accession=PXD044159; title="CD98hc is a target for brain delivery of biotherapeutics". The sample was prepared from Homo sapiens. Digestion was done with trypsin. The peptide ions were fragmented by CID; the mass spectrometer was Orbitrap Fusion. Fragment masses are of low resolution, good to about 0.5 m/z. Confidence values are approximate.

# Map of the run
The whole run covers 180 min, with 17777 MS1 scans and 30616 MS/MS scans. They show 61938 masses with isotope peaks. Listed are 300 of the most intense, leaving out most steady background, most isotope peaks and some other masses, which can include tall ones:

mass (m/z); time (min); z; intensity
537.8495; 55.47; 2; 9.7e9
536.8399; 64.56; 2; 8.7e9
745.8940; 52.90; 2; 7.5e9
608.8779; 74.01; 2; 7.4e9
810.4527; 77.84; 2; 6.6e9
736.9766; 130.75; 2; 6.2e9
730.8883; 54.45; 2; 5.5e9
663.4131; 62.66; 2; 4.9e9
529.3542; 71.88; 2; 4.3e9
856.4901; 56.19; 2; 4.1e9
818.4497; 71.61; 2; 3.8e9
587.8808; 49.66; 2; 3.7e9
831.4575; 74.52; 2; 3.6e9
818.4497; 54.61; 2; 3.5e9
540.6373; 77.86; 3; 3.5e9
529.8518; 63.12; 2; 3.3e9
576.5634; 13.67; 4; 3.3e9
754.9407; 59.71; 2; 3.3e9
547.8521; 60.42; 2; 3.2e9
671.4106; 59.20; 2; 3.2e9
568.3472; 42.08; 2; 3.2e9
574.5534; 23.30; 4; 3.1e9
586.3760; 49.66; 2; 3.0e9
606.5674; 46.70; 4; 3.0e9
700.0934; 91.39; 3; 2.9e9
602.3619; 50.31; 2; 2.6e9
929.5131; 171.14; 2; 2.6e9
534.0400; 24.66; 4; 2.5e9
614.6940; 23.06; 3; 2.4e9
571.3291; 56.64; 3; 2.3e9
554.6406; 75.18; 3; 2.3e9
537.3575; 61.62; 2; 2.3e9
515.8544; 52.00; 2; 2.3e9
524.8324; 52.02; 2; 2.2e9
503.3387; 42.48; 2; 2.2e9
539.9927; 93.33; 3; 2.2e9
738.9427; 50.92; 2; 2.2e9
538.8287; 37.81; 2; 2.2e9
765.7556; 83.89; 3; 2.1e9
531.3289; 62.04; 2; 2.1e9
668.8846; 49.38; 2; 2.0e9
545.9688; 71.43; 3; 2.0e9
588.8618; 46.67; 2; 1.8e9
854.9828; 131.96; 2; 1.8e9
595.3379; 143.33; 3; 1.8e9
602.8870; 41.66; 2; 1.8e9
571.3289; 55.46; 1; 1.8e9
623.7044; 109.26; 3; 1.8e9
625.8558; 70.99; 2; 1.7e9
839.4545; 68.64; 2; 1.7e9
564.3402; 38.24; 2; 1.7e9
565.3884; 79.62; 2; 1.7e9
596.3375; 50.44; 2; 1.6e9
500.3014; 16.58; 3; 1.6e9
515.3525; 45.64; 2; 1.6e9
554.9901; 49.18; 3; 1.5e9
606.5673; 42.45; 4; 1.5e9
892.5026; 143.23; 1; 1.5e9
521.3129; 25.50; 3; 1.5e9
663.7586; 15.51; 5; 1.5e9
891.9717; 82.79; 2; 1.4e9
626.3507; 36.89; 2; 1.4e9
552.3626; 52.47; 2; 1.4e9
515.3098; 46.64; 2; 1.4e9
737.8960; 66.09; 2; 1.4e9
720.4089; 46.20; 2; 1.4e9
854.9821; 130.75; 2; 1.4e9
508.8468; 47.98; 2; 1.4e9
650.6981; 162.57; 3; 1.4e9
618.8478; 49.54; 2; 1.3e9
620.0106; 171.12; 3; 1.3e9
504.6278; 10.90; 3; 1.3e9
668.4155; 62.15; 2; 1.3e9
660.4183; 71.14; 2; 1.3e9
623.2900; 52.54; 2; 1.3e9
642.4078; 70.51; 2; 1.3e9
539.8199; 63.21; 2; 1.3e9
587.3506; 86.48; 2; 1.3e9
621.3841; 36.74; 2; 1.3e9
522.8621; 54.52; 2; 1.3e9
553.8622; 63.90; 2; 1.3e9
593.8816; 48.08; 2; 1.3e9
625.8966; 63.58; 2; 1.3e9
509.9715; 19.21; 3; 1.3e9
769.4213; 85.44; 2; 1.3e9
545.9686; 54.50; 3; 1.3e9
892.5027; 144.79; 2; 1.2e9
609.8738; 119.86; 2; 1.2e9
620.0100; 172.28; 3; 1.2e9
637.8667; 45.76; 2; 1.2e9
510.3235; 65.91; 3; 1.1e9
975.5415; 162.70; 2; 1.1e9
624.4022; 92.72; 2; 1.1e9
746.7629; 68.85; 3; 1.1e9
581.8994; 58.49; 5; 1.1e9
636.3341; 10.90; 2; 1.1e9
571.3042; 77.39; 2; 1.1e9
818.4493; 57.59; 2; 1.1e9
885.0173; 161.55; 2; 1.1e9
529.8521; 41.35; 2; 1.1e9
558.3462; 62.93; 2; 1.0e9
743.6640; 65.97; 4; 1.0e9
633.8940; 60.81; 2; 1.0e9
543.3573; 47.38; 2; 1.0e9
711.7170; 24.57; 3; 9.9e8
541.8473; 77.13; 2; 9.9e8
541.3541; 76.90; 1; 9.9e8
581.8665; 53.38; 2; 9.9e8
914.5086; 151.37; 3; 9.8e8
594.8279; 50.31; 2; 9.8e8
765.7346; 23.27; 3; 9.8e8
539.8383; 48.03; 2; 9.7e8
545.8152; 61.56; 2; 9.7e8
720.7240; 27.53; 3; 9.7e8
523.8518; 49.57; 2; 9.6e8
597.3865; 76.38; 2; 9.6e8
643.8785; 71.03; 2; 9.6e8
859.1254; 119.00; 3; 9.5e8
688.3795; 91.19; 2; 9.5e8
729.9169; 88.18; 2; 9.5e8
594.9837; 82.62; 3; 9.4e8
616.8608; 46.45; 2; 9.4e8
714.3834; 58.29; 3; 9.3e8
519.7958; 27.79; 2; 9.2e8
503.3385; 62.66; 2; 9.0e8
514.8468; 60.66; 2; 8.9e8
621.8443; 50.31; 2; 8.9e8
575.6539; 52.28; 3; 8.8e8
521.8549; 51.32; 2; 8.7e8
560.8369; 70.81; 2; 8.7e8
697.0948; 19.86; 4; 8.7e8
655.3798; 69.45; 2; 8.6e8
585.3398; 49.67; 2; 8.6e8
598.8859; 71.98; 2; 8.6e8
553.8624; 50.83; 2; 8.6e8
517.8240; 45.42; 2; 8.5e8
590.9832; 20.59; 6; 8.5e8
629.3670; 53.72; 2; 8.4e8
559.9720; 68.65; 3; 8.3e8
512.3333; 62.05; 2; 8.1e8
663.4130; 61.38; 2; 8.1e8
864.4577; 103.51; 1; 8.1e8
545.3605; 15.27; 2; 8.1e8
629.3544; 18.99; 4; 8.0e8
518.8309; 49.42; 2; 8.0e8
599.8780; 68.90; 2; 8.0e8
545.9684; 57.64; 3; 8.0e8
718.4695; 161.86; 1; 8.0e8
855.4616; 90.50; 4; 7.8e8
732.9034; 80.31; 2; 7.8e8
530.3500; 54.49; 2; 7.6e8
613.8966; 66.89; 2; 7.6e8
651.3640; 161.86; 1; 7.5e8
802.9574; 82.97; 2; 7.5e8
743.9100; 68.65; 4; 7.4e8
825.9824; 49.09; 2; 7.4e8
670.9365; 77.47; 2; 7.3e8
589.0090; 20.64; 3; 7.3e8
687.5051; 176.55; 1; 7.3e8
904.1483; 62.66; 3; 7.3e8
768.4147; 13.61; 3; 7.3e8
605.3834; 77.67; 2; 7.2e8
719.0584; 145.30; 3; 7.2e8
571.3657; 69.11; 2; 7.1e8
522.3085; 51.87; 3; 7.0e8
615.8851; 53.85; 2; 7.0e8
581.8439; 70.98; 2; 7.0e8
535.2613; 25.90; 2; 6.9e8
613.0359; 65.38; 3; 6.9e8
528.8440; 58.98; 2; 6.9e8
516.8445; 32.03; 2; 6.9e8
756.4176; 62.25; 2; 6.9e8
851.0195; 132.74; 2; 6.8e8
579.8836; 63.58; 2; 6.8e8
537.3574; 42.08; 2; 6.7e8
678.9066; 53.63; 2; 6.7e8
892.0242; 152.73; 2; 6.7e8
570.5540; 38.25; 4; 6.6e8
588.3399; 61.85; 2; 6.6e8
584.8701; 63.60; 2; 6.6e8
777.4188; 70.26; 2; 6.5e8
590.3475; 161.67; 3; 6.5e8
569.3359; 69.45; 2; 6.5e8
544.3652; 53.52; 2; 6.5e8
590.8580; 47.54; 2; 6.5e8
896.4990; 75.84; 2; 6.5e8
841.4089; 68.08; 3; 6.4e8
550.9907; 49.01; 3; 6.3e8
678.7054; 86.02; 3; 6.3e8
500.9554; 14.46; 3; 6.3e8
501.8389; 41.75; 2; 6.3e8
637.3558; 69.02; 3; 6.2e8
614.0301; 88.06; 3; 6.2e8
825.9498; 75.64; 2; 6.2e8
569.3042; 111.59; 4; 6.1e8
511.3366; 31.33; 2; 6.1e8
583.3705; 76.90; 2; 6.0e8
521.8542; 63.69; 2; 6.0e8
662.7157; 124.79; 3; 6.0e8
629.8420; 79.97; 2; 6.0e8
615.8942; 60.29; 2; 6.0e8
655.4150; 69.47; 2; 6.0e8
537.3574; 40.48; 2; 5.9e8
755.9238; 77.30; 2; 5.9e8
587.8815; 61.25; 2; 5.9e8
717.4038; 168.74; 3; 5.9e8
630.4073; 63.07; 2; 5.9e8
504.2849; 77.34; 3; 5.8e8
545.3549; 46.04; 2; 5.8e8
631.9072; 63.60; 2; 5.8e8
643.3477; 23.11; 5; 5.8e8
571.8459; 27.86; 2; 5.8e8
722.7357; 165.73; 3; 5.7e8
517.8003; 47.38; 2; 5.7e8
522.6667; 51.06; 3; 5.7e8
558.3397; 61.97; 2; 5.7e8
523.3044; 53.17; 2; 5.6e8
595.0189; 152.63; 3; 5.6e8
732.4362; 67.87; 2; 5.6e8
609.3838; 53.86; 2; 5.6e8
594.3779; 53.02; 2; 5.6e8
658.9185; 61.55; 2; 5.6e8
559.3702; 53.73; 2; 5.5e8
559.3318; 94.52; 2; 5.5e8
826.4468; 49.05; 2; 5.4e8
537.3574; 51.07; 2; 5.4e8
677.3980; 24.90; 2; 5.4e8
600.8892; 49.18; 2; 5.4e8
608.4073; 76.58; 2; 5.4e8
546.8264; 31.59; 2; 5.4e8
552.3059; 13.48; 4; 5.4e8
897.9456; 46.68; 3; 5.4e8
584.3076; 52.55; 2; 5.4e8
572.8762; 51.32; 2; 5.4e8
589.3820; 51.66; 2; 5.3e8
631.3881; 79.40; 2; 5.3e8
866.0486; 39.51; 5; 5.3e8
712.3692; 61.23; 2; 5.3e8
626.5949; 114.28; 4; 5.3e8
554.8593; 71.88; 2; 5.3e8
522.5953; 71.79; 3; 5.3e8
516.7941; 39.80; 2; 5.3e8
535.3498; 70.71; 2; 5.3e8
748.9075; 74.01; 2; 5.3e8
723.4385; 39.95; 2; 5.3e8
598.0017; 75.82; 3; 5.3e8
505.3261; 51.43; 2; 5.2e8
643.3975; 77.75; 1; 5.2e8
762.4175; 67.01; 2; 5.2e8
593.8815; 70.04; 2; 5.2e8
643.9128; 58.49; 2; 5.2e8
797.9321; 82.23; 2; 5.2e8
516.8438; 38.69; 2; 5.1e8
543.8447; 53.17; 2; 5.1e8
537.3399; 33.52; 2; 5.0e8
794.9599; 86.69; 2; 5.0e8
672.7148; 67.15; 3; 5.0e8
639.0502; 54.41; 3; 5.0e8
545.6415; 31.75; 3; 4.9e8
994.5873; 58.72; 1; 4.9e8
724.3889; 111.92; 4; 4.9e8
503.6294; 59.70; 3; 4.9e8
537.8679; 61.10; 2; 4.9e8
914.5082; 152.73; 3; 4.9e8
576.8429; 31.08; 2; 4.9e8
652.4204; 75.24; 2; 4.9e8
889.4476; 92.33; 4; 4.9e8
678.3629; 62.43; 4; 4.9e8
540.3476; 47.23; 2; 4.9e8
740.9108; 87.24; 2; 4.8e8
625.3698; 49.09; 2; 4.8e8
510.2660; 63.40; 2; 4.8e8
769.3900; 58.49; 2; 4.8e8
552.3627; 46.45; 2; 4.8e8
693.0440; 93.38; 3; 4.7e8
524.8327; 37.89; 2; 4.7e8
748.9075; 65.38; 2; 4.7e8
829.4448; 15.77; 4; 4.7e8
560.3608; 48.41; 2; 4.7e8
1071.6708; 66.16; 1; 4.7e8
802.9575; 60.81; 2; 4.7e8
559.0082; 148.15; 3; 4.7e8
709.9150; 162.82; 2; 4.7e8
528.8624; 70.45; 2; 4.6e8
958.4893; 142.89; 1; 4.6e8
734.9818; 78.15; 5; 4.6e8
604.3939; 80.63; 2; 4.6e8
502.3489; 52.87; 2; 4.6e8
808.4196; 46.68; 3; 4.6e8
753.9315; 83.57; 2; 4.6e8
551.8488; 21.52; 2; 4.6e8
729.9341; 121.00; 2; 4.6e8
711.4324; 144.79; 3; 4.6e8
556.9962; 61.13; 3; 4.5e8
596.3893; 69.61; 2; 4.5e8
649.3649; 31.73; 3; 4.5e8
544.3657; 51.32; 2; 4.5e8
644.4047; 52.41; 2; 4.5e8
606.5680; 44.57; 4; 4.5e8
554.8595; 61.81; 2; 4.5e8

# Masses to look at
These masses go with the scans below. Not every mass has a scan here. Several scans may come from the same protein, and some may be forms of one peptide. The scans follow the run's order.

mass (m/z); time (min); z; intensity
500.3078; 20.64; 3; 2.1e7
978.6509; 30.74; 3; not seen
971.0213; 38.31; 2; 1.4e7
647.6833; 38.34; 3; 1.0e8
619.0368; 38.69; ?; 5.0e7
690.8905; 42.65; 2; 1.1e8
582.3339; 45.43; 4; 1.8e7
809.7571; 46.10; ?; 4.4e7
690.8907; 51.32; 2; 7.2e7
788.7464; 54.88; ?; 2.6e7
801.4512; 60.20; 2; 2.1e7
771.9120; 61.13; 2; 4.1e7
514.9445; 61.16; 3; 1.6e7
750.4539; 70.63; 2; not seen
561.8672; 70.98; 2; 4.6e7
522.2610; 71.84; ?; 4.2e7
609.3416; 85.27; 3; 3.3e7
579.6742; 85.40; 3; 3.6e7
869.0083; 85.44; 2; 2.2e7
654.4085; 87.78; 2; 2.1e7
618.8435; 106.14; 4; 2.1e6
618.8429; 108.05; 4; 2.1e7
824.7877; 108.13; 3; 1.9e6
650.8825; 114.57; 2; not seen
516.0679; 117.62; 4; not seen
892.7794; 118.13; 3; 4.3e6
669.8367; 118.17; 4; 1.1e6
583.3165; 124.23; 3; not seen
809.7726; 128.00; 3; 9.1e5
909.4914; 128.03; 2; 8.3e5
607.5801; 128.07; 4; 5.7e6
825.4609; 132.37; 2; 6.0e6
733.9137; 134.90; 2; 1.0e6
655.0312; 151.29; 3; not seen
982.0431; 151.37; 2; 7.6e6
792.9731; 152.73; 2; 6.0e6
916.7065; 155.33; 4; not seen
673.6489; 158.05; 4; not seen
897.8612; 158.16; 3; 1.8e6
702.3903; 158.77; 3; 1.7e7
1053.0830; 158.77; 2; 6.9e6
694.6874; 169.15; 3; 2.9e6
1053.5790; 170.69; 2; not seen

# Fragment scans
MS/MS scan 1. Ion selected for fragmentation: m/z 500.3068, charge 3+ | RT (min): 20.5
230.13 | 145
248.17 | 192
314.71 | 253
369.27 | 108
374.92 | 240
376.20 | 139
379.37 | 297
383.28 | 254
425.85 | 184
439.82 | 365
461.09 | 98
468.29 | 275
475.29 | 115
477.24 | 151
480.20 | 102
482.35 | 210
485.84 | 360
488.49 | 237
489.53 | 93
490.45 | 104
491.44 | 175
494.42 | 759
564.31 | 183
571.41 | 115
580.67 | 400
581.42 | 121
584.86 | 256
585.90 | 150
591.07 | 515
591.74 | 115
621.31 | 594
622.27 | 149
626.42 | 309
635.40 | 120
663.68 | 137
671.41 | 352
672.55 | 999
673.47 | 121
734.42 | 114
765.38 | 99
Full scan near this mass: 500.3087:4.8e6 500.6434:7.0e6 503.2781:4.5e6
Fragment annotation: b3++ at 314.71; y1 at 376.20; b4++ at 383.28; b5++ at 439.82; b6++ at 468.29; y2 at 477.24; b2-NH3 at 482.35; parent-H2O+++ at 494.42; y3 at 564.31; y4 at 621.31; y4 isotope at 622.27; y5 at 734.42; b4 at 765.38
Interpretation: [+229.1629]-RIEHLGSTK[+229.1629] (prob. 0.99)

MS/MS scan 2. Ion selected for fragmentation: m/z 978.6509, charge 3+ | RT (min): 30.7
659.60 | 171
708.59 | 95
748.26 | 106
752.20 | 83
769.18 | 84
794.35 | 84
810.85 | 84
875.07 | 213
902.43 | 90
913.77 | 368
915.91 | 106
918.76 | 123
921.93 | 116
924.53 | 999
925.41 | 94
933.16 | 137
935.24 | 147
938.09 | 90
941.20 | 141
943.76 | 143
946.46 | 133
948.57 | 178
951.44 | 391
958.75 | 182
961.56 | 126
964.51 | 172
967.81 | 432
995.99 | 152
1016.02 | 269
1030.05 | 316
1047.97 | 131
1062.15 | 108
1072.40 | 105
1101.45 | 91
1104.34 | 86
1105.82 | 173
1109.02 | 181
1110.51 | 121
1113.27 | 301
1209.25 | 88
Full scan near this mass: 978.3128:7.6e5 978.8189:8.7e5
Fragment annotation: none
Interpretation: not identified

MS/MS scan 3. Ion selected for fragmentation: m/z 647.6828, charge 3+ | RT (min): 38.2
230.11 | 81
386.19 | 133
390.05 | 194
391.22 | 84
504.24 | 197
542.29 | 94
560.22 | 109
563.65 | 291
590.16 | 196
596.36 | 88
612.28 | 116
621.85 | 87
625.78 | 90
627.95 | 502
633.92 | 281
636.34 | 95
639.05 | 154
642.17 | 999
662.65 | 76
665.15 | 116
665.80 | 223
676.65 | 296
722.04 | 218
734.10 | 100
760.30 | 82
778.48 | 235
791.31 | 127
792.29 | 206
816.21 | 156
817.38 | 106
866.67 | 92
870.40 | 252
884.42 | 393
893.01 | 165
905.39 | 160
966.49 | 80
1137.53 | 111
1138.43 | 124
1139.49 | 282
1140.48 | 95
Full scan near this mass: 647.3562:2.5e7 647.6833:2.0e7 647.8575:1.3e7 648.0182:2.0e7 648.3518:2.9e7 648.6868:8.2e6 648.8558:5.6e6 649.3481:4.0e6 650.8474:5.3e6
Fragment annotation: b1 at 386.19; b7++ at 563.65; y5 at 590.16; b3 at 612.28; y11++ at 665.80; b9++ at 676.65; y13++ at 778.48; y7 at 816.21; y7 isotope at 817.38; b13++ at 884.42
Interpretation: [+229.1629]-RPEMLLRPESC[+57.0215]PAR (prob. 0.90)

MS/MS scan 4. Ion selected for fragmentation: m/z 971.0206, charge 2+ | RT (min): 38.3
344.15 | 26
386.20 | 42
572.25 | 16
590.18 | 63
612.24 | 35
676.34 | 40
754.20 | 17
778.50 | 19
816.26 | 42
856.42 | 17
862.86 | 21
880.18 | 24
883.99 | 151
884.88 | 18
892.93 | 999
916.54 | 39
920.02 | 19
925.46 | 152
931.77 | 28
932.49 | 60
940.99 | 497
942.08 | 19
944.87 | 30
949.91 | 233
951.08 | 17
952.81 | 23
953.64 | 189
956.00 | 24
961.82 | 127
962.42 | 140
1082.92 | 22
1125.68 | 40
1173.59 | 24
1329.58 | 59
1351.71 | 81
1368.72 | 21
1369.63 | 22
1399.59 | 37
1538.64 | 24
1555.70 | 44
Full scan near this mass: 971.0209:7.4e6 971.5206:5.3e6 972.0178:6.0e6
Same neutral mass as scan 3, in a different charge state and at about the same time. The peaks in common include that scan's b1, b3, b9++, b13++, y5 and y7.
Fragment annotation: b1 at 386.20; y5-H2O at 572.25; y5 at 590.18; b3 at 612.24; b9++ at 676.34; y7 at 816.26; b5 at 856.42; b13++ at 883.99; parent-H2O++ at 961.82; b7 at 1125.68; y11 at 1329.58; b9 at 1351.71; y13-NH3 at 1538.64; y13 at 1555.70
Interpretation: [+229.1629]-RPEMLLRPESC[+57.0215]PAR (prob. 0.90)

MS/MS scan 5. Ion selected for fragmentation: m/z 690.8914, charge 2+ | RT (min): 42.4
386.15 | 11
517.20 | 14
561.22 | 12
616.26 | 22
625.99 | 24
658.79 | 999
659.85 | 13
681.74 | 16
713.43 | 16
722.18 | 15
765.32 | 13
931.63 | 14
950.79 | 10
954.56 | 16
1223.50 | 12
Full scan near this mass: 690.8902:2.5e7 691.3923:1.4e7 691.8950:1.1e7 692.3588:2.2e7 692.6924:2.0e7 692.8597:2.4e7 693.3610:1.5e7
Fragment annotation: b2 at 386.15; b3 at 517.20; y3 at 561.22; b4 at 616.26
Interpretation: [+229.1629]-GVMVGM[+15.9949]GQK[+229.1629] (prob. 0.80)

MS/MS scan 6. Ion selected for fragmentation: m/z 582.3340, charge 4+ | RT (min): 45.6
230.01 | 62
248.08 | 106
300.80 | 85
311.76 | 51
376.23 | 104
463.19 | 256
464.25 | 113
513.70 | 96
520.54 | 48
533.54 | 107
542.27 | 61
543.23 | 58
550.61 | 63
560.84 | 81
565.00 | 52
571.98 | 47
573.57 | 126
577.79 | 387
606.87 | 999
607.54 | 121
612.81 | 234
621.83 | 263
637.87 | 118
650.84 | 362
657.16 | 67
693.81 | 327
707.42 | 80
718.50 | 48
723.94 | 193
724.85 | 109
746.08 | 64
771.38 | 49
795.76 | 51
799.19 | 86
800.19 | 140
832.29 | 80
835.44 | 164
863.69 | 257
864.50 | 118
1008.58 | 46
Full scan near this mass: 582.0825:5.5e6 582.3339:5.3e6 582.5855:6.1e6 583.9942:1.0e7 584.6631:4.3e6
Fragment annotation: none
Interpretation: unassigned

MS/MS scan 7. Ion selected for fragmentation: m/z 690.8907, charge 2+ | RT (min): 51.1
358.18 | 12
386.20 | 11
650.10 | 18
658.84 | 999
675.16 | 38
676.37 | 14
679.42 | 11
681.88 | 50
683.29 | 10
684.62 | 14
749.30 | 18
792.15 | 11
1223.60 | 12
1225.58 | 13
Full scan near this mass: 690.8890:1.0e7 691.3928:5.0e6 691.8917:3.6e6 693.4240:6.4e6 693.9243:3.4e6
Fragment annotation: y4-NH3 at 675.16; parent-H2O++ at 681.88
Interpretation: [+229.1629]-GVM[+15.9949]VGMGQK[+229.1629] (prob. 0.60)

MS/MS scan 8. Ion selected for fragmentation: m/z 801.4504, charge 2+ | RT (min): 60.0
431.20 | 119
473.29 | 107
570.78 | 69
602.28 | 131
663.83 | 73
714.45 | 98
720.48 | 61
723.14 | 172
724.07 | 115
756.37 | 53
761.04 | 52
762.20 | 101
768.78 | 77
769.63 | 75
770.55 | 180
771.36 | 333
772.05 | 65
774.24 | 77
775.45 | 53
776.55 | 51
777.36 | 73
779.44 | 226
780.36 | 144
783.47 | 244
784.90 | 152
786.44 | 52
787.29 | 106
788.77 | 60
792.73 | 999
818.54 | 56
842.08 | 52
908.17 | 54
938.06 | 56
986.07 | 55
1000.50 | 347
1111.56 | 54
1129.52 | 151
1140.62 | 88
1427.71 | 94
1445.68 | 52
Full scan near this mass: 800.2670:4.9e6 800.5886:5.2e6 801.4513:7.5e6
Fragment annotation: b2 at 473.29; b9++ at 570.78; b3 at 602.28; b10++ at 663.83; b11++ at 714.45; a5 at 770.55; y7-H2O at 786.44; y7-NH3 at 787.29; parent-H2O++ at 792.73; y9 at 1000.50; y10-H2O at 1111.56; y10 at 1129.52; b9 at 1140.62; b11 at 1427.71
Interpretation: [+229.1629]-SREPVTLGAWTR (prob. 0.90)

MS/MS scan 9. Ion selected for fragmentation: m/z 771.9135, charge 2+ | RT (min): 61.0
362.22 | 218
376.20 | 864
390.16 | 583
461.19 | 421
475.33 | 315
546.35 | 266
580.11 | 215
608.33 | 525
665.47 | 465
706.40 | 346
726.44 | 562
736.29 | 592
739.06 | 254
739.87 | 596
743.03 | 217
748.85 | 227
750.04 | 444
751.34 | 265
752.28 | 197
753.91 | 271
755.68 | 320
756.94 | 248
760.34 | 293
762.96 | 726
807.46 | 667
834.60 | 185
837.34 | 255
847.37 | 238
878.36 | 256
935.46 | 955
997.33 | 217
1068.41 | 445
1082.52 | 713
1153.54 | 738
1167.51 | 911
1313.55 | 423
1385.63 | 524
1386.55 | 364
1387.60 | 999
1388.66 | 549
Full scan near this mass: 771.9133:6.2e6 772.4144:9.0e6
Fragment annotation: a1 at 362.22; y1 at 376.20; b1 at 390.16; b2 at 461.19; y2 at 475.33; y3 at 546.35; b3 at 608.33; y4 at 706.40; b5 at 736.29; parent-H2O++ at 762.96; y5 at 807.46; b6 at 837.34; y6 at 878.36; y7 at 935.46; b7 at 997.33; b8 at 1068.41; y8 at 1082.52; y9 at 1153.54; b9 at 1167.51
Interpretation: [+229.1629]-C[+57.0215]AFGATC[+57.0215]AVK[+229.1629] (prob. 0.99)

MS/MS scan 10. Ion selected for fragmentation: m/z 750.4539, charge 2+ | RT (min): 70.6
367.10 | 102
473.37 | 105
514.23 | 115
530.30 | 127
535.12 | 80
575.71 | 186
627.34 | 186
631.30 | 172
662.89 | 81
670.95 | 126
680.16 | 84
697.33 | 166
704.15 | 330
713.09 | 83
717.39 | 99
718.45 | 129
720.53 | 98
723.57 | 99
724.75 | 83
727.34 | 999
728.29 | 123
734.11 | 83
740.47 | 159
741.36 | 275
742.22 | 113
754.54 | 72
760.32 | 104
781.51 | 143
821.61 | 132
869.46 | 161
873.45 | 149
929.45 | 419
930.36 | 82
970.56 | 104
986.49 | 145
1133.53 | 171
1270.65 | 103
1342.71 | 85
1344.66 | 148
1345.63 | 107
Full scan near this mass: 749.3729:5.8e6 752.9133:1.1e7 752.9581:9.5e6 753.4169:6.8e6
Fragment annotation: b1 at 367.10; y2 at 473.37; b2 at 514.23; y3 at 530.30; b3 at 627.34; y4 at 631.30; b4 at 740.47; parent-H2O++ at 741.36; y5 at 760.32; b5 at 869.46; y6 at 873.45; b6 at 970.56; y7 at 986.49; y8 at 1133.53
Interpretation: [+229.1629]-HFLIETGPK[+229.1629] (prob. 0.99)

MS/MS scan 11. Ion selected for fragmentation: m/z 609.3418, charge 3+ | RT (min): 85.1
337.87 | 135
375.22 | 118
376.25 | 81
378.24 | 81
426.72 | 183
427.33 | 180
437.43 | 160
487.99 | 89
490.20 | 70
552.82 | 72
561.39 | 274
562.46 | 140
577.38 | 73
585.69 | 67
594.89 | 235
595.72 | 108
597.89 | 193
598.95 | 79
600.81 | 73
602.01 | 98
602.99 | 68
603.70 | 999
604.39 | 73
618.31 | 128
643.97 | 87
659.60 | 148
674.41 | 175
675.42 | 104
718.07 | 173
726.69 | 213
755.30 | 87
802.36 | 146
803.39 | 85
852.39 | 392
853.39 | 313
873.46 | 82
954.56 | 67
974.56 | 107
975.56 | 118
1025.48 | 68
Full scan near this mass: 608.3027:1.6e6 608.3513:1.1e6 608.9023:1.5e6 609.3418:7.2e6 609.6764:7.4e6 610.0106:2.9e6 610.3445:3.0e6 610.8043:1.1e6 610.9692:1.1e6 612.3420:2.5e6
Fragment annotation: b4++ at 337.87; y3 at 375.22; y6++ at 378.24; y7++ at 426.72; b6++ at 437.43; b7++ at 487.99; y4 at 490.20; b3 at 561.39; parent-H2O+++ at 603.70; y5 at 618.31; b4 at 674.41; b11++ at 726.69; y6 at 755.30; b5 at 802.36; b5 isotope at 803.39; y7 at 852.39; b6 at 873.46; b7 at 974.56
Interpretation: [+229.1629]-ALFLQATPHQDISR (prob. 0.99)

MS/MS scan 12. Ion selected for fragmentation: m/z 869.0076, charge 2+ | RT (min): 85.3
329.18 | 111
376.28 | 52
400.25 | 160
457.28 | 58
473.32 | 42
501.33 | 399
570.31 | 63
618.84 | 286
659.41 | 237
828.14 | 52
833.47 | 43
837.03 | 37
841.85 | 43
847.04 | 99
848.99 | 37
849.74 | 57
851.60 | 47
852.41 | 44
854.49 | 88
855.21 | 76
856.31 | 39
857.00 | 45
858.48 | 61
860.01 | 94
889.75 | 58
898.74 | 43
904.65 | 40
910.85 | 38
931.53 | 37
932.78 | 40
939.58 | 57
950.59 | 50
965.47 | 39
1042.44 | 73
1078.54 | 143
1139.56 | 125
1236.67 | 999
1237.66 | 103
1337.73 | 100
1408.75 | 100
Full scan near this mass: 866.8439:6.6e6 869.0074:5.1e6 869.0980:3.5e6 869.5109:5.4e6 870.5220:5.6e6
Fragment annotation: b1 at 329.18; y1 at 376.28; b2 at 400.25; a3 at 473.32; b3 at 501.33; y9++ at 618.84; y3 at 659.41; y5 at 858.48; parent-H2O++ at 860.01; b8 at 950.59; y7 at 1042.44; b9 at 1078.54; y8 at 1139.56; y9 at 1236.67; y9 isotope at 1237.66; y10 at 1337.73; y11 at 1408.75
Interpretation: [+229.1629]-VATPPPSAQPWK[+229.1629] (prob. 0.99)

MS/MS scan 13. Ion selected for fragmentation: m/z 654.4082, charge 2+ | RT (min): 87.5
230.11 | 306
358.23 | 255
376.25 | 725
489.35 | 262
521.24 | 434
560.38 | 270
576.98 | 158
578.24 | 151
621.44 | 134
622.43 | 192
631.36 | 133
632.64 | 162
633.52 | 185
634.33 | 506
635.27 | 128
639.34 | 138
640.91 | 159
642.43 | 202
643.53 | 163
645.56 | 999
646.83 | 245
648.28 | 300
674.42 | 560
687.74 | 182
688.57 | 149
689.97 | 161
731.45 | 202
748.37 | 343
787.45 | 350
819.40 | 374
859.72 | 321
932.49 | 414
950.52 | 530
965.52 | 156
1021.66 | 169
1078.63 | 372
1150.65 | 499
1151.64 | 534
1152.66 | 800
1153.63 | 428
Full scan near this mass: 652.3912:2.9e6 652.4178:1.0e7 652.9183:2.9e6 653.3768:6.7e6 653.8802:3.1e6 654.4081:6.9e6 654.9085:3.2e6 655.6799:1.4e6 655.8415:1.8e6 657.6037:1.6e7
Fragment annotation: b2 at 358.23; y1 at 376.25; y2 at 489.35; b3 at 521.24; y3 at 560.38; b4 at 634.33; b4 isotope at 635.27; parent-H2O++ at 645.56; y4 at 674.42; b5 at 748.37; y5 at 787.45; b6 at 819.40; b7 at 932.49; y6 at 950.52; y7 at 1021.66
Interpretation: [+229.1629]-GAYLNALK[+229.1629] (prob. 0.75); or [+229.1629]-QYINAIK[+229.1629] (prob. 0.25)
More than one sequence is compatible with the scan.

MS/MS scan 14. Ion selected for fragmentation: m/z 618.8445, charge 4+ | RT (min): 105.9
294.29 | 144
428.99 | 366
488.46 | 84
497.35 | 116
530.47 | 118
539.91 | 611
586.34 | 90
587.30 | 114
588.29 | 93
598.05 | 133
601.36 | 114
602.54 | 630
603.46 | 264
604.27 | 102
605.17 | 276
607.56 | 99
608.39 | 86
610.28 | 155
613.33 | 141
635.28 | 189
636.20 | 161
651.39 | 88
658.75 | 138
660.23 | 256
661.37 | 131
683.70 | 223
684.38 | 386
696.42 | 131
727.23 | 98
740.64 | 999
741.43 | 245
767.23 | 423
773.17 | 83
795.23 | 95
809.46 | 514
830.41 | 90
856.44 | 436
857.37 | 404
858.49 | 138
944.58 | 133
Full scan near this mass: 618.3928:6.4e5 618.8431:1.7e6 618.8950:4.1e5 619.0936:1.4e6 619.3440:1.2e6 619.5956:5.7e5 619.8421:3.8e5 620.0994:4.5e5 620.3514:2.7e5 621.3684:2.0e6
Fragment annotation: b1++ at 294.29; y7++ at 428.99; y8++ at 497.35; b10+++ at 539.91; b1 at 587.30; b7++ at 602.54; b12+++ at 605.17; y10++ at 635.28; y5 at 660.23; y5 isotope at 661.37; b8++ or y11-H2O++ at 683.70; b2 at 684.38; b9++ at 740.64; y7 at 856.44
Interpretation: [+229.1629]-K[+229.1629]PVAFSDYIHPVC[+57.0215]LPDR (prob. 0.99)

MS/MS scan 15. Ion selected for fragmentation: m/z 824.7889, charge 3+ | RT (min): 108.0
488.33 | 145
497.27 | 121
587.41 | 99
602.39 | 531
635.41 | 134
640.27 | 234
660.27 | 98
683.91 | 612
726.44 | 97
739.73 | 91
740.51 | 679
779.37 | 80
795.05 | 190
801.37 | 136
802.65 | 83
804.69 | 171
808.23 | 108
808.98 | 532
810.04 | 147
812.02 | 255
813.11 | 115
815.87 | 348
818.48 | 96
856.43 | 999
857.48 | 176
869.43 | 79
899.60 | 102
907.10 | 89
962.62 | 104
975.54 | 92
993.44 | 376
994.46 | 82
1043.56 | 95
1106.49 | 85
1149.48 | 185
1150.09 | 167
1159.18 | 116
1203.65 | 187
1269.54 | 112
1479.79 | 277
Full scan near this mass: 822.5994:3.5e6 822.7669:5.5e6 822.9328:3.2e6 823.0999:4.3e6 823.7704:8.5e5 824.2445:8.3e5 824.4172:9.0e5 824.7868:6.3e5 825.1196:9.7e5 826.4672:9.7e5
The same neutral mass as scan 14, in a different charge state, but 2 min later. Recurring here: that scan's b1, b7++, b9++, y5, y7, y8++ and y10++.
Fragment annotation: y8-H2O++ at 488.33; y8++ at 497.27; b1 at 587.41; b7++ at 602.39; y10++ at 635.41; y5 at 660.27; b8++ at 683.91; b9++ at 740.51; y13-NH3++ or y13-H2O++ at 801.37; b10++ at 808.98; y7 at 856.43; b12++ at 907.10; y8 at 993.44; y8 isotope at 994.46; b14++ at 1043.56; y9 at 1106.49; b16++ at 1149.48; b7 at 1203.65; y10 at 1269.54; b9 at 1479.79
Interpretation: [+229.1629]-K[+229.1629]PVAFSDYIHPVC[+57.0215]LPDR (prob. 0.99)

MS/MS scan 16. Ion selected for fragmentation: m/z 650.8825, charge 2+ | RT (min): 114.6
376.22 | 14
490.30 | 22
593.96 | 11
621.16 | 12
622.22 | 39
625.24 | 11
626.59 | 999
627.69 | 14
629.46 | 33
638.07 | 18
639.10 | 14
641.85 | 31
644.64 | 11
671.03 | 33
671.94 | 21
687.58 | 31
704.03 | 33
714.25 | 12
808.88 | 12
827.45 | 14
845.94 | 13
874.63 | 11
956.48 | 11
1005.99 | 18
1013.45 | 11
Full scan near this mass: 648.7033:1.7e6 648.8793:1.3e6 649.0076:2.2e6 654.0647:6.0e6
Fragment annotation: parent-H2O++ at 641.85
Interpretation: [+229.1629]-DQLQLWIR (prob. 0.90)

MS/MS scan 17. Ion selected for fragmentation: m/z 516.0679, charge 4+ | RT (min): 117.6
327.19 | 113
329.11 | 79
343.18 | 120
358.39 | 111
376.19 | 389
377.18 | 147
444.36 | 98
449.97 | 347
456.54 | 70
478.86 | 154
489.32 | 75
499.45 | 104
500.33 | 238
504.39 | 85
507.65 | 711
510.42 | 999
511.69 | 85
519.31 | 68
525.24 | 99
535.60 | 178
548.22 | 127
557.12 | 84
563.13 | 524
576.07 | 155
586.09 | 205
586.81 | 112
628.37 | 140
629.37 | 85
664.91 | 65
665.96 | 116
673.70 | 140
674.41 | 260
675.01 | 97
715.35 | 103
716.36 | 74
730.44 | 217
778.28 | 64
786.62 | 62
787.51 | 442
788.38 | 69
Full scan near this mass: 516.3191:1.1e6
Fragment annotation: b1 at 329.11; y1 at 376.19; y10+++ at 449.97; b7++ at 456.54; y11+++ at 478.86; y2 at 489.32; b3 at 499.45; parent-H2O++++ at 511.69; y8++ at 576.07; b4 at 628.37; y10++ at 674.41; b5 at 715.35
Interpretation: [+229.1629]-VLGESPVPHTVLNLK[+229.1629] (prob. 0.98)

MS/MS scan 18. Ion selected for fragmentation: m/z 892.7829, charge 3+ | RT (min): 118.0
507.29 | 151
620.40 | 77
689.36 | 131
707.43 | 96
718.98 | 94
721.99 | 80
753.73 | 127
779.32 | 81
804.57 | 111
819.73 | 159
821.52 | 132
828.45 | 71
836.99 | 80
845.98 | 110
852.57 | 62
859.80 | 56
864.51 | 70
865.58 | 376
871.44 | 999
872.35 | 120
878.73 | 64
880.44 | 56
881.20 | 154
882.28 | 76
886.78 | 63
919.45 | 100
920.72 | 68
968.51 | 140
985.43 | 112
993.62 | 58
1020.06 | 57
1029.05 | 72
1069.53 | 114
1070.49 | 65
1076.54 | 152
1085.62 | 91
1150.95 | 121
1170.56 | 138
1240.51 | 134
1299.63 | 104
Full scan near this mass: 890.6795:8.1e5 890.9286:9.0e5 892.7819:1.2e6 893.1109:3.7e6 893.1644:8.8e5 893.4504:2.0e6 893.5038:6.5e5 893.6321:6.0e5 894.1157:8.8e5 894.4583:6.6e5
Fragment annotation: y2 at 507.29; y3 at 620.40; b10++ or y4-H2O at 689.36; y4 at 707.43; y10++ at 718.98; b11++ at 753.73; b12++ at 804.57; y5 at 821.52; b13-H2O++ at 845.98; parent-H2O+++ at 886.78; y6 at 968.51; b15++ at 985.43; b16-H2O++ at 1020.06; b16++ at 1029.05; y7 at 1069.53; b7 at 1070.49; b17-H2O++ at 1076.54; b17++ at 1085.62; b18++ or y18++ at 1150.95; y8 at 1170.56; b9 at 1240.51; y9 at 1299.63
Interpretation: [+229.1629]-FLGM[+15.9949]ESC[+57.0215]GIHETTFNSIMK[+229.1629] (prob. 0.99)

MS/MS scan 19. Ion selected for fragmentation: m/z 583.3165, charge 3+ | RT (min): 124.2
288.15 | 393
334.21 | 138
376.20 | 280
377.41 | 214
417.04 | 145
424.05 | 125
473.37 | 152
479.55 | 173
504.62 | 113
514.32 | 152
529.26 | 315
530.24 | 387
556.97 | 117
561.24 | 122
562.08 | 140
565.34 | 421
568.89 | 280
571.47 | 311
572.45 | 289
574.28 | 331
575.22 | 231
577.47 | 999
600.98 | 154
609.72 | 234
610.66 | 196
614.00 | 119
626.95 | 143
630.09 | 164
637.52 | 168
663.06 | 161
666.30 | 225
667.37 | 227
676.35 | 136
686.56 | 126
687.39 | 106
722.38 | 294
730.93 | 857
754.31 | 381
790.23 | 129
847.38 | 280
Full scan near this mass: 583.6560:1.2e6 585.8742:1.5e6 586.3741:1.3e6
Fragment annotation: y2 at 288.15; y5++ at 334.21; b3 at 529.26; y4 at 530.24; parent-H2O+++ at 577.47; b9++ at 609.72; b10++ at 666.30; y5 at 667.37; b4 at 676.35; b11++ at 730.93; y6 at 754.31; b6 at 847.38
Interpretation: [+229.1629]-LADFNGFSHLELR (prob. 0.99)

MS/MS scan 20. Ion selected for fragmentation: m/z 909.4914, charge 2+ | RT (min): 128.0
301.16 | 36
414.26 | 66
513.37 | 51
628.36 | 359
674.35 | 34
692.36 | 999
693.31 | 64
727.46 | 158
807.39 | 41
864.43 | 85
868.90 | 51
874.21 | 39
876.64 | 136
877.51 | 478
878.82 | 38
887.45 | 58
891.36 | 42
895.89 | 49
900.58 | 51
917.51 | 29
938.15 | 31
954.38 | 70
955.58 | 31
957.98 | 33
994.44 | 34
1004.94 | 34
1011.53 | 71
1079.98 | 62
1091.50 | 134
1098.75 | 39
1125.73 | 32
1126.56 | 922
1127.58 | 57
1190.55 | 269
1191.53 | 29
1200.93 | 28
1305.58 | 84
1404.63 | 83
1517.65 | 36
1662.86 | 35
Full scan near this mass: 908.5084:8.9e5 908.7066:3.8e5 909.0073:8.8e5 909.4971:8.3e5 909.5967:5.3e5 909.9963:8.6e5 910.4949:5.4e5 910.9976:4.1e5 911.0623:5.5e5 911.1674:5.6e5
Fragment annotation: b1 at 301.16; b2 at 414.26; b3 at 513.37; b4 at 628.36; y6-H2O at 674.35; y6 at 692.36; y6 isotope at 693.31; b5 at 727.46; y7 at 807.39; b6 at 864.43; parent-H2O++ at 900.58; y8 at 954.38; y8 isotope at 955.58; b7 at 1011.53; y9 at 1091.50; b8 at 1126.56; b8 isotope at 1127.58; y10 at 1190.55; y10 isotope at 1191.53; y11 at 1305.58; y12 at 1404.63; y13 at 1517.65
Interpretation: [+229.1629]-AIVDVHFDPTTAFR (prob. 0.99)

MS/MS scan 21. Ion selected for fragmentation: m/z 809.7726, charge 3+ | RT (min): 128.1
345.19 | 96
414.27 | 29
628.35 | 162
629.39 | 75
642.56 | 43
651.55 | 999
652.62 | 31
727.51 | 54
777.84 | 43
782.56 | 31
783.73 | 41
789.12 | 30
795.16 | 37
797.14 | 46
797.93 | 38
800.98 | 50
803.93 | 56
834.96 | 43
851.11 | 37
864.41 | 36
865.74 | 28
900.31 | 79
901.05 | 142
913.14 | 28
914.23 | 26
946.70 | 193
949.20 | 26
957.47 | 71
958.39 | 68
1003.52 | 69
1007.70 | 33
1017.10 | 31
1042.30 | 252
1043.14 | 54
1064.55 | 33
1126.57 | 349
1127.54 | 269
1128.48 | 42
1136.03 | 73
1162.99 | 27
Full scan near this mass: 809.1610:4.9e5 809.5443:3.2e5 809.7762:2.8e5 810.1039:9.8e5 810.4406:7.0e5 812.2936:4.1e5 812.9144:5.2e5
Compared with scan 20, the neutral mass is about 609.33 Da heavier. Shared peaks include that scan's b2, b5, b6 and b8.
Fragment annotation: y3 at 345.19; b2 at 414.27; y6 or b4 at 628.35; y12++ at 651.55; b5 at 727.51; y14++ at 782.56; y15++ at 851.11; b6 at 864.41; y18++ at 1007.70; b17++ at 1042.30; b8 at 1126.57; b8 isotope at 1127.54
Interpretation: [+229.1629]-AIVDVHFDPTTAFRAPDVAR (prob. 0.99)

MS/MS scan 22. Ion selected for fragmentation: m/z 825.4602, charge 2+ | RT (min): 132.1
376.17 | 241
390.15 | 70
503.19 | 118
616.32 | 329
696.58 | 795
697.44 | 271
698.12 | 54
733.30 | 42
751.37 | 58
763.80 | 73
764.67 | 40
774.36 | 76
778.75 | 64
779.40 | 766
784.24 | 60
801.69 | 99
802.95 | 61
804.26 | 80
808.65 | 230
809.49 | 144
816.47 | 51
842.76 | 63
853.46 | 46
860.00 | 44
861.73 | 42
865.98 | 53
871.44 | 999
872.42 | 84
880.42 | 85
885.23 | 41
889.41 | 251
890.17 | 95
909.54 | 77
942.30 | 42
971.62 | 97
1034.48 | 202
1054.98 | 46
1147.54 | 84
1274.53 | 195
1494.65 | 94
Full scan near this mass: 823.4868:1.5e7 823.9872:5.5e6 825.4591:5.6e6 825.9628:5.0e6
Fragment annotation: y1 at 376.17; b1 at 390.15; b2 at 503.19; b3 at 616.32; a4 at 751.37; y4 at 774.36; b4 at 779.40; parent-H2O++ at 816.47; y5-H2O at 853.46; y5 at 871.44; y5 isotope at 872.42; y6 at 1034.48; y7 at 1147.54; b8 at 1274.53
Interpretation: [+229.1629]-C[+57.0215]LLYPPWDK[+229.1629] (prob. 0.99)

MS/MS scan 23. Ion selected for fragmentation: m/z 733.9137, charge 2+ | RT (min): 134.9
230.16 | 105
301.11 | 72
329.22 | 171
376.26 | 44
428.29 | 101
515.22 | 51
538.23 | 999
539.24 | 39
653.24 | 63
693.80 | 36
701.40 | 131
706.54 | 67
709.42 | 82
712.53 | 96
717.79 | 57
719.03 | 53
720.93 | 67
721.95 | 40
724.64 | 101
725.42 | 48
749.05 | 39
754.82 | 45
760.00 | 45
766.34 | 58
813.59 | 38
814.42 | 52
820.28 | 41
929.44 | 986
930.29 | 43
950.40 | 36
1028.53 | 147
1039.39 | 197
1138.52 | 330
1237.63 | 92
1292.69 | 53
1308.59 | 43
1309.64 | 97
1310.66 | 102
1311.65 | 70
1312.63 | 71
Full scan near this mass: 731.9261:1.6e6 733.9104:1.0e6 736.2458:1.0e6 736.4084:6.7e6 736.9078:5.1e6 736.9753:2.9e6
Fragment annotation: a1 at 301.11; b1 at 329.22; b2 at 428.29; b3 at 515.22; y4 at 538.23; y4 isotope at 539.24; y5 at 653.24; b4 at 701.40; parent-H2O++ at 724.64; y6 at 766.34; b5 at 814.42; b6 at 929.44; b6 isotope at 930.29; b7 at 1028.53; y8 at 1039.39; y9 at 1138.52; b9 at 1292.69
Interpretation: [+229.1629]-VVSWIDVYTR (prob. 0.99)

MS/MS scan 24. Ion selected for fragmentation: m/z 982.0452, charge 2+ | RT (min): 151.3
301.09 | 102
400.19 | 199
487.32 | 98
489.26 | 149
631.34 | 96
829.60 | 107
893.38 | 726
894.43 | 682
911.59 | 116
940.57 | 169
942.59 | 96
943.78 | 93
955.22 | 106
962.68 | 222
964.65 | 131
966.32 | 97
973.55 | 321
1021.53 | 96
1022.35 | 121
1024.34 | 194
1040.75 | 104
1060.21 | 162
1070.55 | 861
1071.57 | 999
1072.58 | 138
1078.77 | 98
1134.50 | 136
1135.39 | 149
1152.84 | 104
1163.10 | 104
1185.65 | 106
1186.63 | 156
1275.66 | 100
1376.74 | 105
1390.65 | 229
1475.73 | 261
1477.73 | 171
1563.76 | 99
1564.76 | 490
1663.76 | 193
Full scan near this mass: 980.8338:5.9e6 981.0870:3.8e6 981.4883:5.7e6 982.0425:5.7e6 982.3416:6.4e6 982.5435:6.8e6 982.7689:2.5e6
Fragment annotation: b1 at 301.09; b2 at 400.19; b3 at 487.32; y5 at 489.26; b5 at 631.34; y8 at 829.60; b7 at 893.38; y9 at 942.59; b9 at 1021.53; y11 at 1070.55; b10 at 1134.50; y12 at 1185.65; y16 at 1563.76
Interpretation: [+229.1629]-AVSSGFDGAIQLVSLGGR (prob. 0.99)

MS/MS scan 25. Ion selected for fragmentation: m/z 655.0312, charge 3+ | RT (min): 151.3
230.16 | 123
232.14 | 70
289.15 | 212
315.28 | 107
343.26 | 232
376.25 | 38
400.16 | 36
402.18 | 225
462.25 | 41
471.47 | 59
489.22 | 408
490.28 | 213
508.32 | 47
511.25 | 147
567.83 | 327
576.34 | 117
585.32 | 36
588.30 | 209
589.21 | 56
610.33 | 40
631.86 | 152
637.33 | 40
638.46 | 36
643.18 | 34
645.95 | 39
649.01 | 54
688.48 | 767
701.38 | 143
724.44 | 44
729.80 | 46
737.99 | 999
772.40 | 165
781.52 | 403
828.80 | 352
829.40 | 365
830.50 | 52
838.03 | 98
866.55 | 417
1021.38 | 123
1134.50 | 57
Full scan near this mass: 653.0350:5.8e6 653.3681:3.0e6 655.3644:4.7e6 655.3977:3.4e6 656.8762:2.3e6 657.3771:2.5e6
Same neutral mass as scan 24, in a different charge state and at about the same time. Shared peaks include scan 24's b2, b9, b10, y5 and y8.
Fragment annotation: y2 at 232.14; y3 at 289.15; b2 at 400.16; y4 at 402.18; y5 at 489.22; b9++ at 511.25; b10++ at 567.83; y6 at 588.30; y6 isotope at 589.21; b11++ at 631.86; parent-H2O+++ at 649.01; b12++ at 688.48; y7 at 701.38; b13++ at 737.99; b14-H2O++ at 772.40; b14++ at 781.52; b15-H2O++ at 828.80; y8 at 829.40; y8 isotope at 830.50; b15++ at 838.03; b16++ at 866.55; b9 at 1021.38; b10 at 1134.50
Interpretation: [+229.1629]-AVSSGFDGAIQLVSLGGR (prob. 0.99)

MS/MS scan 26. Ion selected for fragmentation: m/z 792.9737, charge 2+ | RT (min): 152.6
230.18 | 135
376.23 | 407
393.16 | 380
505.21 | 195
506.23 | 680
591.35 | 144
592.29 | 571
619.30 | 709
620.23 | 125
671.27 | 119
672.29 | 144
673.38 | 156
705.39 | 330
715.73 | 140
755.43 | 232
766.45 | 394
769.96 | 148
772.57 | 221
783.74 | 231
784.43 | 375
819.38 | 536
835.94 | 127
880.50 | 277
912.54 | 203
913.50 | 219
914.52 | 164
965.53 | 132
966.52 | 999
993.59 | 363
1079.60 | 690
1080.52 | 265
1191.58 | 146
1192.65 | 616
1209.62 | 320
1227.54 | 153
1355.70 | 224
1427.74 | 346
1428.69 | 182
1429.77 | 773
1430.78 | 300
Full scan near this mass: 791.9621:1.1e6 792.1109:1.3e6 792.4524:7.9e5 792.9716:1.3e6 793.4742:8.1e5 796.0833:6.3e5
Fragment annotation: y1 at 376.23; b1 at 393.16; y2 at 505.21; b2 at 506.23; a3 at 591.35; y3 at 592.29; b3 at 619.30; b3 isotope at 620.23; y4 at 705.39; b4 at 766.45; parent-H2O++ at 783.74; y5 at 819.38; b5 at 880.50; a6 at 965.53; y6 at 966.52; b6 at 993.59; y7 at 1079.60; b8-H2O at 1191.58; y8 at 1192.65; b8 at 1209.62
Interpretation: [+229.1629]-YLLFNLSEK[+229.1629] (prob. 0.99)

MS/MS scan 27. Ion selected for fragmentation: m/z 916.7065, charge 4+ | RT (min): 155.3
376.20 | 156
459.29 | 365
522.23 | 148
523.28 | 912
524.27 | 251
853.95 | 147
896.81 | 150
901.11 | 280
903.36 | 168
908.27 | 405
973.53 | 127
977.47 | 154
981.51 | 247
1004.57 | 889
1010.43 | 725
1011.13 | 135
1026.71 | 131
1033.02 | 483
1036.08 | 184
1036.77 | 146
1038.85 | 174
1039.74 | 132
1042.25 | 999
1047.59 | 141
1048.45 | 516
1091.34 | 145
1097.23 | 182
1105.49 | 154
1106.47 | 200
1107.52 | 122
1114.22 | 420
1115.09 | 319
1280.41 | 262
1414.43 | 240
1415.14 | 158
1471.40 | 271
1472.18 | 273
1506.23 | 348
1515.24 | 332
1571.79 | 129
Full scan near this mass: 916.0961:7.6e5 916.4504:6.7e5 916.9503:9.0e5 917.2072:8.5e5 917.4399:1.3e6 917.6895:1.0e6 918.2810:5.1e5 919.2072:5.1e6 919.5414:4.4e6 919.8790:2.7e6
Fragment annotation: y1 at 376.20; a2 at 459.29; y2 at 523.28; y2 isotope at 524.27; b6 or b15++ at 977.47; b7 at 1105.49; y18++ at 1114.22; y25-H2O++ at 1515.24
Interpretation: [+229.1629]-C[+57.0215]PETLFQPSFIGMESAGIHETTYNSIM[+15.9949]K[+229.1629] selected as M+1 (prob. 0.55)

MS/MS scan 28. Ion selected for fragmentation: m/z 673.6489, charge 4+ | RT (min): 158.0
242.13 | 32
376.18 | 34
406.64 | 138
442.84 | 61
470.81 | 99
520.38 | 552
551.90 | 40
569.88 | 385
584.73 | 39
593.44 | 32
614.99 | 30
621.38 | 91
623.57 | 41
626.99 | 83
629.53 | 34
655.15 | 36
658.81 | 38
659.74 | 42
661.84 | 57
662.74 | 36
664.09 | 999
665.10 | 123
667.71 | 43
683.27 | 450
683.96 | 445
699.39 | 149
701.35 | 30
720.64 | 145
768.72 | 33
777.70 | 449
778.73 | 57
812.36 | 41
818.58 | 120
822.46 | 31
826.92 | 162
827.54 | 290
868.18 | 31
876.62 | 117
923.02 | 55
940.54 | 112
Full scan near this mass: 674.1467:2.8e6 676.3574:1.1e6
Fragment annotation: y1 at 376.18; b7++ at 470.81; b8++ at 520.38; b9++ at 569.88; b10++ at 626.99; y9++ at 664.09; b11++ at 683.27; b5 at 699.39; y10++ at 720.64; y11++ at 777.70; b6 at 812.36; y12++ at 826.92; y13++ at 876.62; b7 or y14++ at 940.54
Interpretation: [+229.1629]-GQ[+0.9840]PSVLQVVNLPIVERPVC[+57.0215]K[+229.1629] (prob. 0.85)

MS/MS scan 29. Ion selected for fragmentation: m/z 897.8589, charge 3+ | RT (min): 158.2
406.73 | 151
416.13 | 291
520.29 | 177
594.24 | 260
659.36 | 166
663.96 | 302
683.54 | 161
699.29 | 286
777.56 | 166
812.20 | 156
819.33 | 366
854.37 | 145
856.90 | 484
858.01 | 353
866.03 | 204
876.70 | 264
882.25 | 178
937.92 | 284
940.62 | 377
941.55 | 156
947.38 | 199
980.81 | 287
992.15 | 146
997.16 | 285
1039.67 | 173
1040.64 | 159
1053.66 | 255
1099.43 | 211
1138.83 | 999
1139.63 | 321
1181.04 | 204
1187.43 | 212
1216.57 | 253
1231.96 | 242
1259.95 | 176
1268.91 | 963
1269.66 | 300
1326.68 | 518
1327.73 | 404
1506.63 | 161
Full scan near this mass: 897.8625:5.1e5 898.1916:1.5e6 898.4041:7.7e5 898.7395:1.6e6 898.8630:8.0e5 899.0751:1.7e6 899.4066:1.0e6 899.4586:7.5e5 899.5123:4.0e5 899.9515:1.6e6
Same neutral mass as scan 28, in a different charge state and at about the same time. Recurring here: scan 28's b5, b8++, b11++, y9++, y11++ and y13++.
Fragment annotation: b6++ at 406.73; b2 at 416.13; b8++ at 520.29; y9++ at 663.96; b11++ at 683.54; b5 at 699.29; y11++ at 777.56; y13++ at 876.70; y14++ at 940.62; b16++ at 980.81; y15++ at 997.16; y18++ at 1138.83; y9 at 1326.68; y9 isotope at 1327.73
Interpretation: [+229.1629]-GQ[+0.9840]PSVLQVVNLPIVERPVC[+57.0215]K[+229.1629] (prob. 0.85)

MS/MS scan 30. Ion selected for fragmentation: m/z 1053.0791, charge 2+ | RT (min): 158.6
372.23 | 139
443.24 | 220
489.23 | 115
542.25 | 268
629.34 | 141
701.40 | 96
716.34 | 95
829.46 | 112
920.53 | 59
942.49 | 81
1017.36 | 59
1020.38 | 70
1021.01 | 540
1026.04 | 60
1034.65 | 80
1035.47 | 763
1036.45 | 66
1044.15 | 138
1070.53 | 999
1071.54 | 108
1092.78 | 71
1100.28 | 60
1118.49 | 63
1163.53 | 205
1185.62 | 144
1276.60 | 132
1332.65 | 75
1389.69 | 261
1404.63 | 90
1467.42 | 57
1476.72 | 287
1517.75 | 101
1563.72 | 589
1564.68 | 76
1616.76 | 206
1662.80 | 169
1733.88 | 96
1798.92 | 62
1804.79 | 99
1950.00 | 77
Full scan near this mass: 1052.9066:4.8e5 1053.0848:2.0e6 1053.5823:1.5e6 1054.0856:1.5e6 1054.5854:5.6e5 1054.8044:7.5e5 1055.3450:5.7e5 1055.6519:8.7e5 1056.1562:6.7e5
Against scan 24, this peptide measures about 142.07 Da heavier. Shared peaks include scan 24's y5, y8, y9, y11, y12 and y16. Moved by the same mass: that scan's b1 to 443.24 (b3 here), b2 to 542.25 (b4 here), b3 to 629.34 (b5 here), b7 to 1035.47 (b9 here), b9 to 1163.53 (b11 here).
Fragment annotation: b2 at 372.23; b3 at 443.24; y5 at 489.23; b4 at 542.25; b5 at 629.34; y7 at 701.40; b6 at 716.34; y8 at 829.46; b8 at 920.53; y9 at 942.49; b9-H2O at 1017.36; b9 at 1035.47; b9 isotope at 1036.45; parent-H2O++ at 1044.15; y11 at 1070.53; y11 isotope at 1071.54; b11 at 1163.53; y12 at 1185.62; b12 at 1276.60; y13 at 1332.65; y14 at 1389.69; b13 at 1404.63; y15 at 1476.72; b14 at 1517.75; y16 at 1563.72; y16 isotope at 1564.68; b15 at 1616.76; y17 at 1662.80; y18 at 1733.88; b17-H2O at 1798.92; y19 at 1804.79
Interpretation: [+229.1629]-AAAVSSGFDGAIQLVSLGGR (prob. 0.99)

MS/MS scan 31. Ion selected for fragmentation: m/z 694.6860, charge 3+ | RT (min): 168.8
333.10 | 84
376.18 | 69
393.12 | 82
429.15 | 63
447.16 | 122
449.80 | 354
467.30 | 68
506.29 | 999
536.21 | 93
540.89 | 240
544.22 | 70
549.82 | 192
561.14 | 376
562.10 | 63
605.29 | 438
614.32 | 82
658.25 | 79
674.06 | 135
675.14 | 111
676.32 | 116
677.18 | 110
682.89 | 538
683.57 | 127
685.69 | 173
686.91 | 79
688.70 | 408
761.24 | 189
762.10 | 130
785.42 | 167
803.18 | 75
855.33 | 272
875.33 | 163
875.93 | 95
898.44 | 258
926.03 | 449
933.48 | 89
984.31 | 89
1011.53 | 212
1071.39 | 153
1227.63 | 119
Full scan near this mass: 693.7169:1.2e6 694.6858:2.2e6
Fragment annotation: y3 at 333.10; b5++ at 393.12; y4 at 447.16; b6++ at 449.80; b7++ at 506.29; y9++ at 536.21; b8-H2O++ at 540.89; y5-NH3 at 544.22; b8++ at 549.82; y5 at 561.14; y5 isotope at 562.10; b9-H2O++ at 605.29; b9++ at 614.32; parent-H2O+++ at 688.70; b11++ at 761.24; b5 at 785.42; y7 at 855.33; b13++ at 875.33; b6 at 898.44; b14++ at 926.03; y8 at 984.31; b7 at 1011.53; y9 at 1071.39; b9 at 1227.63
Interpretation: [+229.1629]-QALQDLLSEYMNNTGR (prob. 0.99)

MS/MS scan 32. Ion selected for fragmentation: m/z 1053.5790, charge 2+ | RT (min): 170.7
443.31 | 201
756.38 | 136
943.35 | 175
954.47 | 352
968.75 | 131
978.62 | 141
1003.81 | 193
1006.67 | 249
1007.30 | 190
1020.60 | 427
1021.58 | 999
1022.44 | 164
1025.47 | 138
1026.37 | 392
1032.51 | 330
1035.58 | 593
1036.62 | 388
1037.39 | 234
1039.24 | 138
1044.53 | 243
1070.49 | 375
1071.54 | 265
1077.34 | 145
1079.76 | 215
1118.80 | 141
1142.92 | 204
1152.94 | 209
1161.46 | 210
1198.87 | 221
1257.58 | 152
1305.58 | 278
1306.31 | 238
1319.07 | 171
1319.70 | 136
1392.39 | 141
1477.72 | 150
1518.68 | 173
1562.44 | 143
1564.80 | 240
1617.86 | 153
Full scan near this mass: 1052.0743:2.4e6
Fragment annotation: b3 at 443.31; y9 at 943.35; b9 at 1035.58; b9 isotope at 1036.62; parent-H2O++ at 1044.53; y15 at 1477.72; b14 at 1518.68; y16 at 1564.80; b15 at 1617.86
Interpretation: [+229.1629]-AAAVSSGFDGAIQ[+0.9840]LVSLGGR (prob. 0.70)

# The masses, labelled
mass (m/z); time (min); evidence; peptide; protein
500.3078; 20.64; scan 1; [+229.1629]-RIEHLGSTK[+229.1629]; TNS2
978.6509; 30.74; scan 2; not assigned; -
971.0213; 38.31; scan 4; [+229.1629]-RPEMLLRPESC[+57.0215]PAR; AGRN
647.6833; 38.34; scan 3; [+229.1629]-RPEMLLRPESC[+57.0215]PAR; AGRN
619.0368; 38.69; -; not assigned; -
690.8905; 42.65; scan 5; [+229.1629]-GVMVGM[+15.9949]GQK[+229.1629] (uncertain); ACTB (or a close relative), if the peptide is right
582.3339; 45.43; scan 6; not assigned; -
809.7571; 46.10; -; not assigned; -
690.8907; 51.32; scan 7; [+229.1629]-GVM[+15.9949]VGMGQK[+229.1629] (uncertain); ACTB (or a close relative), if the peptide is right
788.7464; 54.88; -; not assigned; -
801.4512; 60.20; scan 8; [+229.1629]-SREPVTLGAWTR; AGRN
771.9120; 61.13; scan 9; [+229.1629]-C[+57.0215]AFGATC[+57.0215]AVK[+229.1629]; AGRN
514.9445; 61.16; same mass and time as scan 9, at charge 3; [+229.1629]-C[+57.0215]AFGATC[+57.0215]AVK[+229.1629]; AGRN
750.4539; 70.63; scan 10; [+229.1629]-HFLIETGPK[+229.1629]; TNS2
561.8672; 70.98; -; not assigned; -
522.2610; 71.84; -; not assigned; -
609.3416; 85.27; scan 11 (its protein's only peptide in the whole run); [+229.1629]-ALFLQATPHQDISR; METRN (rests on one peptide)
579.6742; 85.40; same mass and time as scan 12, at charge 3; [+229.1629]-VATPPPSAQPWK[+229.1629]; TNS2
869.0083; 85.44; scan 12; [+229.1629]-VATPPPSAQPWK[+229.1629]; TNS2
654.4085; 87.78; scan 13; [+229.1629]-GAYLNALK[+229.1629] (uncertain); USP9X (or a close relative), if the peptide is right
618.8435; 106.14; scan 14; [+229.1629]-K[+229.1629]PVAFSDYIHPVC[+57.0215]LPDR; F2
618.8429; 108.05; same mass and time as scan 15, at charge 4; [+229.1629]-K[+229.1629]PVAFSDYIHPVC[+57.0215]LPDR; F2
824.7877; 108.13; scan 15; [+229.1629]-K[+229.1629]PVAFSDYIHPVC[+57.0215]LPDR; F2
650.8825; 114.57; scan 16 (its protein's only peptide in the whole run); [+229.1629]-DQLQLWIR; TOR1A (rests on one peptide)
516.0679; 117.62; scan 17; [+229.1629]-VLGESPVPHTVLNLK[+229.1629]; a variant or close relative of AGRN
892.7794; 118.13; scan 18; [+229.1629]-FLGM[+15.9949]ESC[+57.0215]GIHETTFNSIMK[+229.1629]; ACTB (or a close relative)
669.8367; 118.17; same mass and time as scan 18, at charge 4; [+229.1629]-FLGM[+15.9949]ESC[+57.0215]GIHETTFNSIMK[+229.1629]; ACTB (or a close relative)
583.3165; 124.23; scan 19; [+229.1629]-LADFNGFSHLELR; AGRN
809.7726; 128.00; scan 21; [+229.1629]-AIVDVHFDPTTAFRAPDVAR; AGRN
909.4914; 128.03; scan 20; [+229.1629]-AIVDVHFDPTTAFR; AGRN
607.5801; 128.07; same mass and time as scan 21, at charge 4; [+229.1629]-AIVDVHFDPTTAFRAPDVAR; AGRN
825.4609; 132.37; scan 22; [+229.1629]-C[+57.0215]LLYPPWDK[+229.1629]; F2
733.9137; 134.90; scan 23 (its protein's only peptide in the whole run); [+229.1629]-VVSWIDVYTR; VEGFB (rests on one peptide)
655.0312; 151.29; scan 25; [+229.1629]-AVSSGFDGAIQLVSLGGR; AGRN
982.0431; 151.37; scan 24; [+229.1629]-AVSSGFDGAIQLVSLGGR; AGRN
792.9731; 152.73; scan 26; [+229.1629]-YLLFNLSEK[+229.1629]; TNS2
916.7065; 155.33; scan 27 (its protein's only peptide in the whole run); [+229.1629]-C[+57.0215]PETLFQPSFIGMESAGIHETTYNSIM[+15.9949]K[+229.1629] selected as M+1 (uncertain); ACTA2 (or a close relative), if the peptide is right (rests on one peptide)
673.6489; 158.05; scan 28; [+229.1629]-GQ[+0.9840]PSVLQVVNLPIVERPVC[+57.0215]K[+229.1629]; F2
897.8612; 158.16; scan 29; [+229.1629]-GQ[+0.9840]PSVLQVVNLPIVERPVC[+57.0215]K[+229.1629]; F2
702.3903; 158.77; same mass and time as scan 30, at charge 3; [+229.1629]-AAAVSSGFDGAIQLVSLGGR; AGRN
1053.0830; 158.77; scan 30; [+229.1629]-AAAVSSGFDGAIQLVSLGGR; AGRN
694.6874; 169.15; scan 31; [+229.1629]-QALQDLLSEYMNNTGR; CTNNA2
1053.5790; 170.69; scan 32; [+229.1629]-AAAVSSGFDGAIQ[+0.9840]LVSLGGR (uncertain); AGRN, if the peptide is right

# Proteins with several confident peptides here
- Scans 1, 10, 12 and 26: 4 peptides of Tensin-2 (TNS2, Q63HR2). These scans cover residues 96-104, 173-181, 1180-1191 and 1201-1209 of its 1409 residues.
- Scans 3, 4, 8, 9, 17, 19, 20, 21, 24, 25 and 30: 9 peptides of Agrin (AGRN, O00468) or of its close relatives. Scan 32 may belong here too.
- Scans 14, 15, 22, 28 and 29: 3 peptides of Prothrombin (F2, P00734). These scans cover residues 407-415, 470-486 and 518-537 of its 622 residues.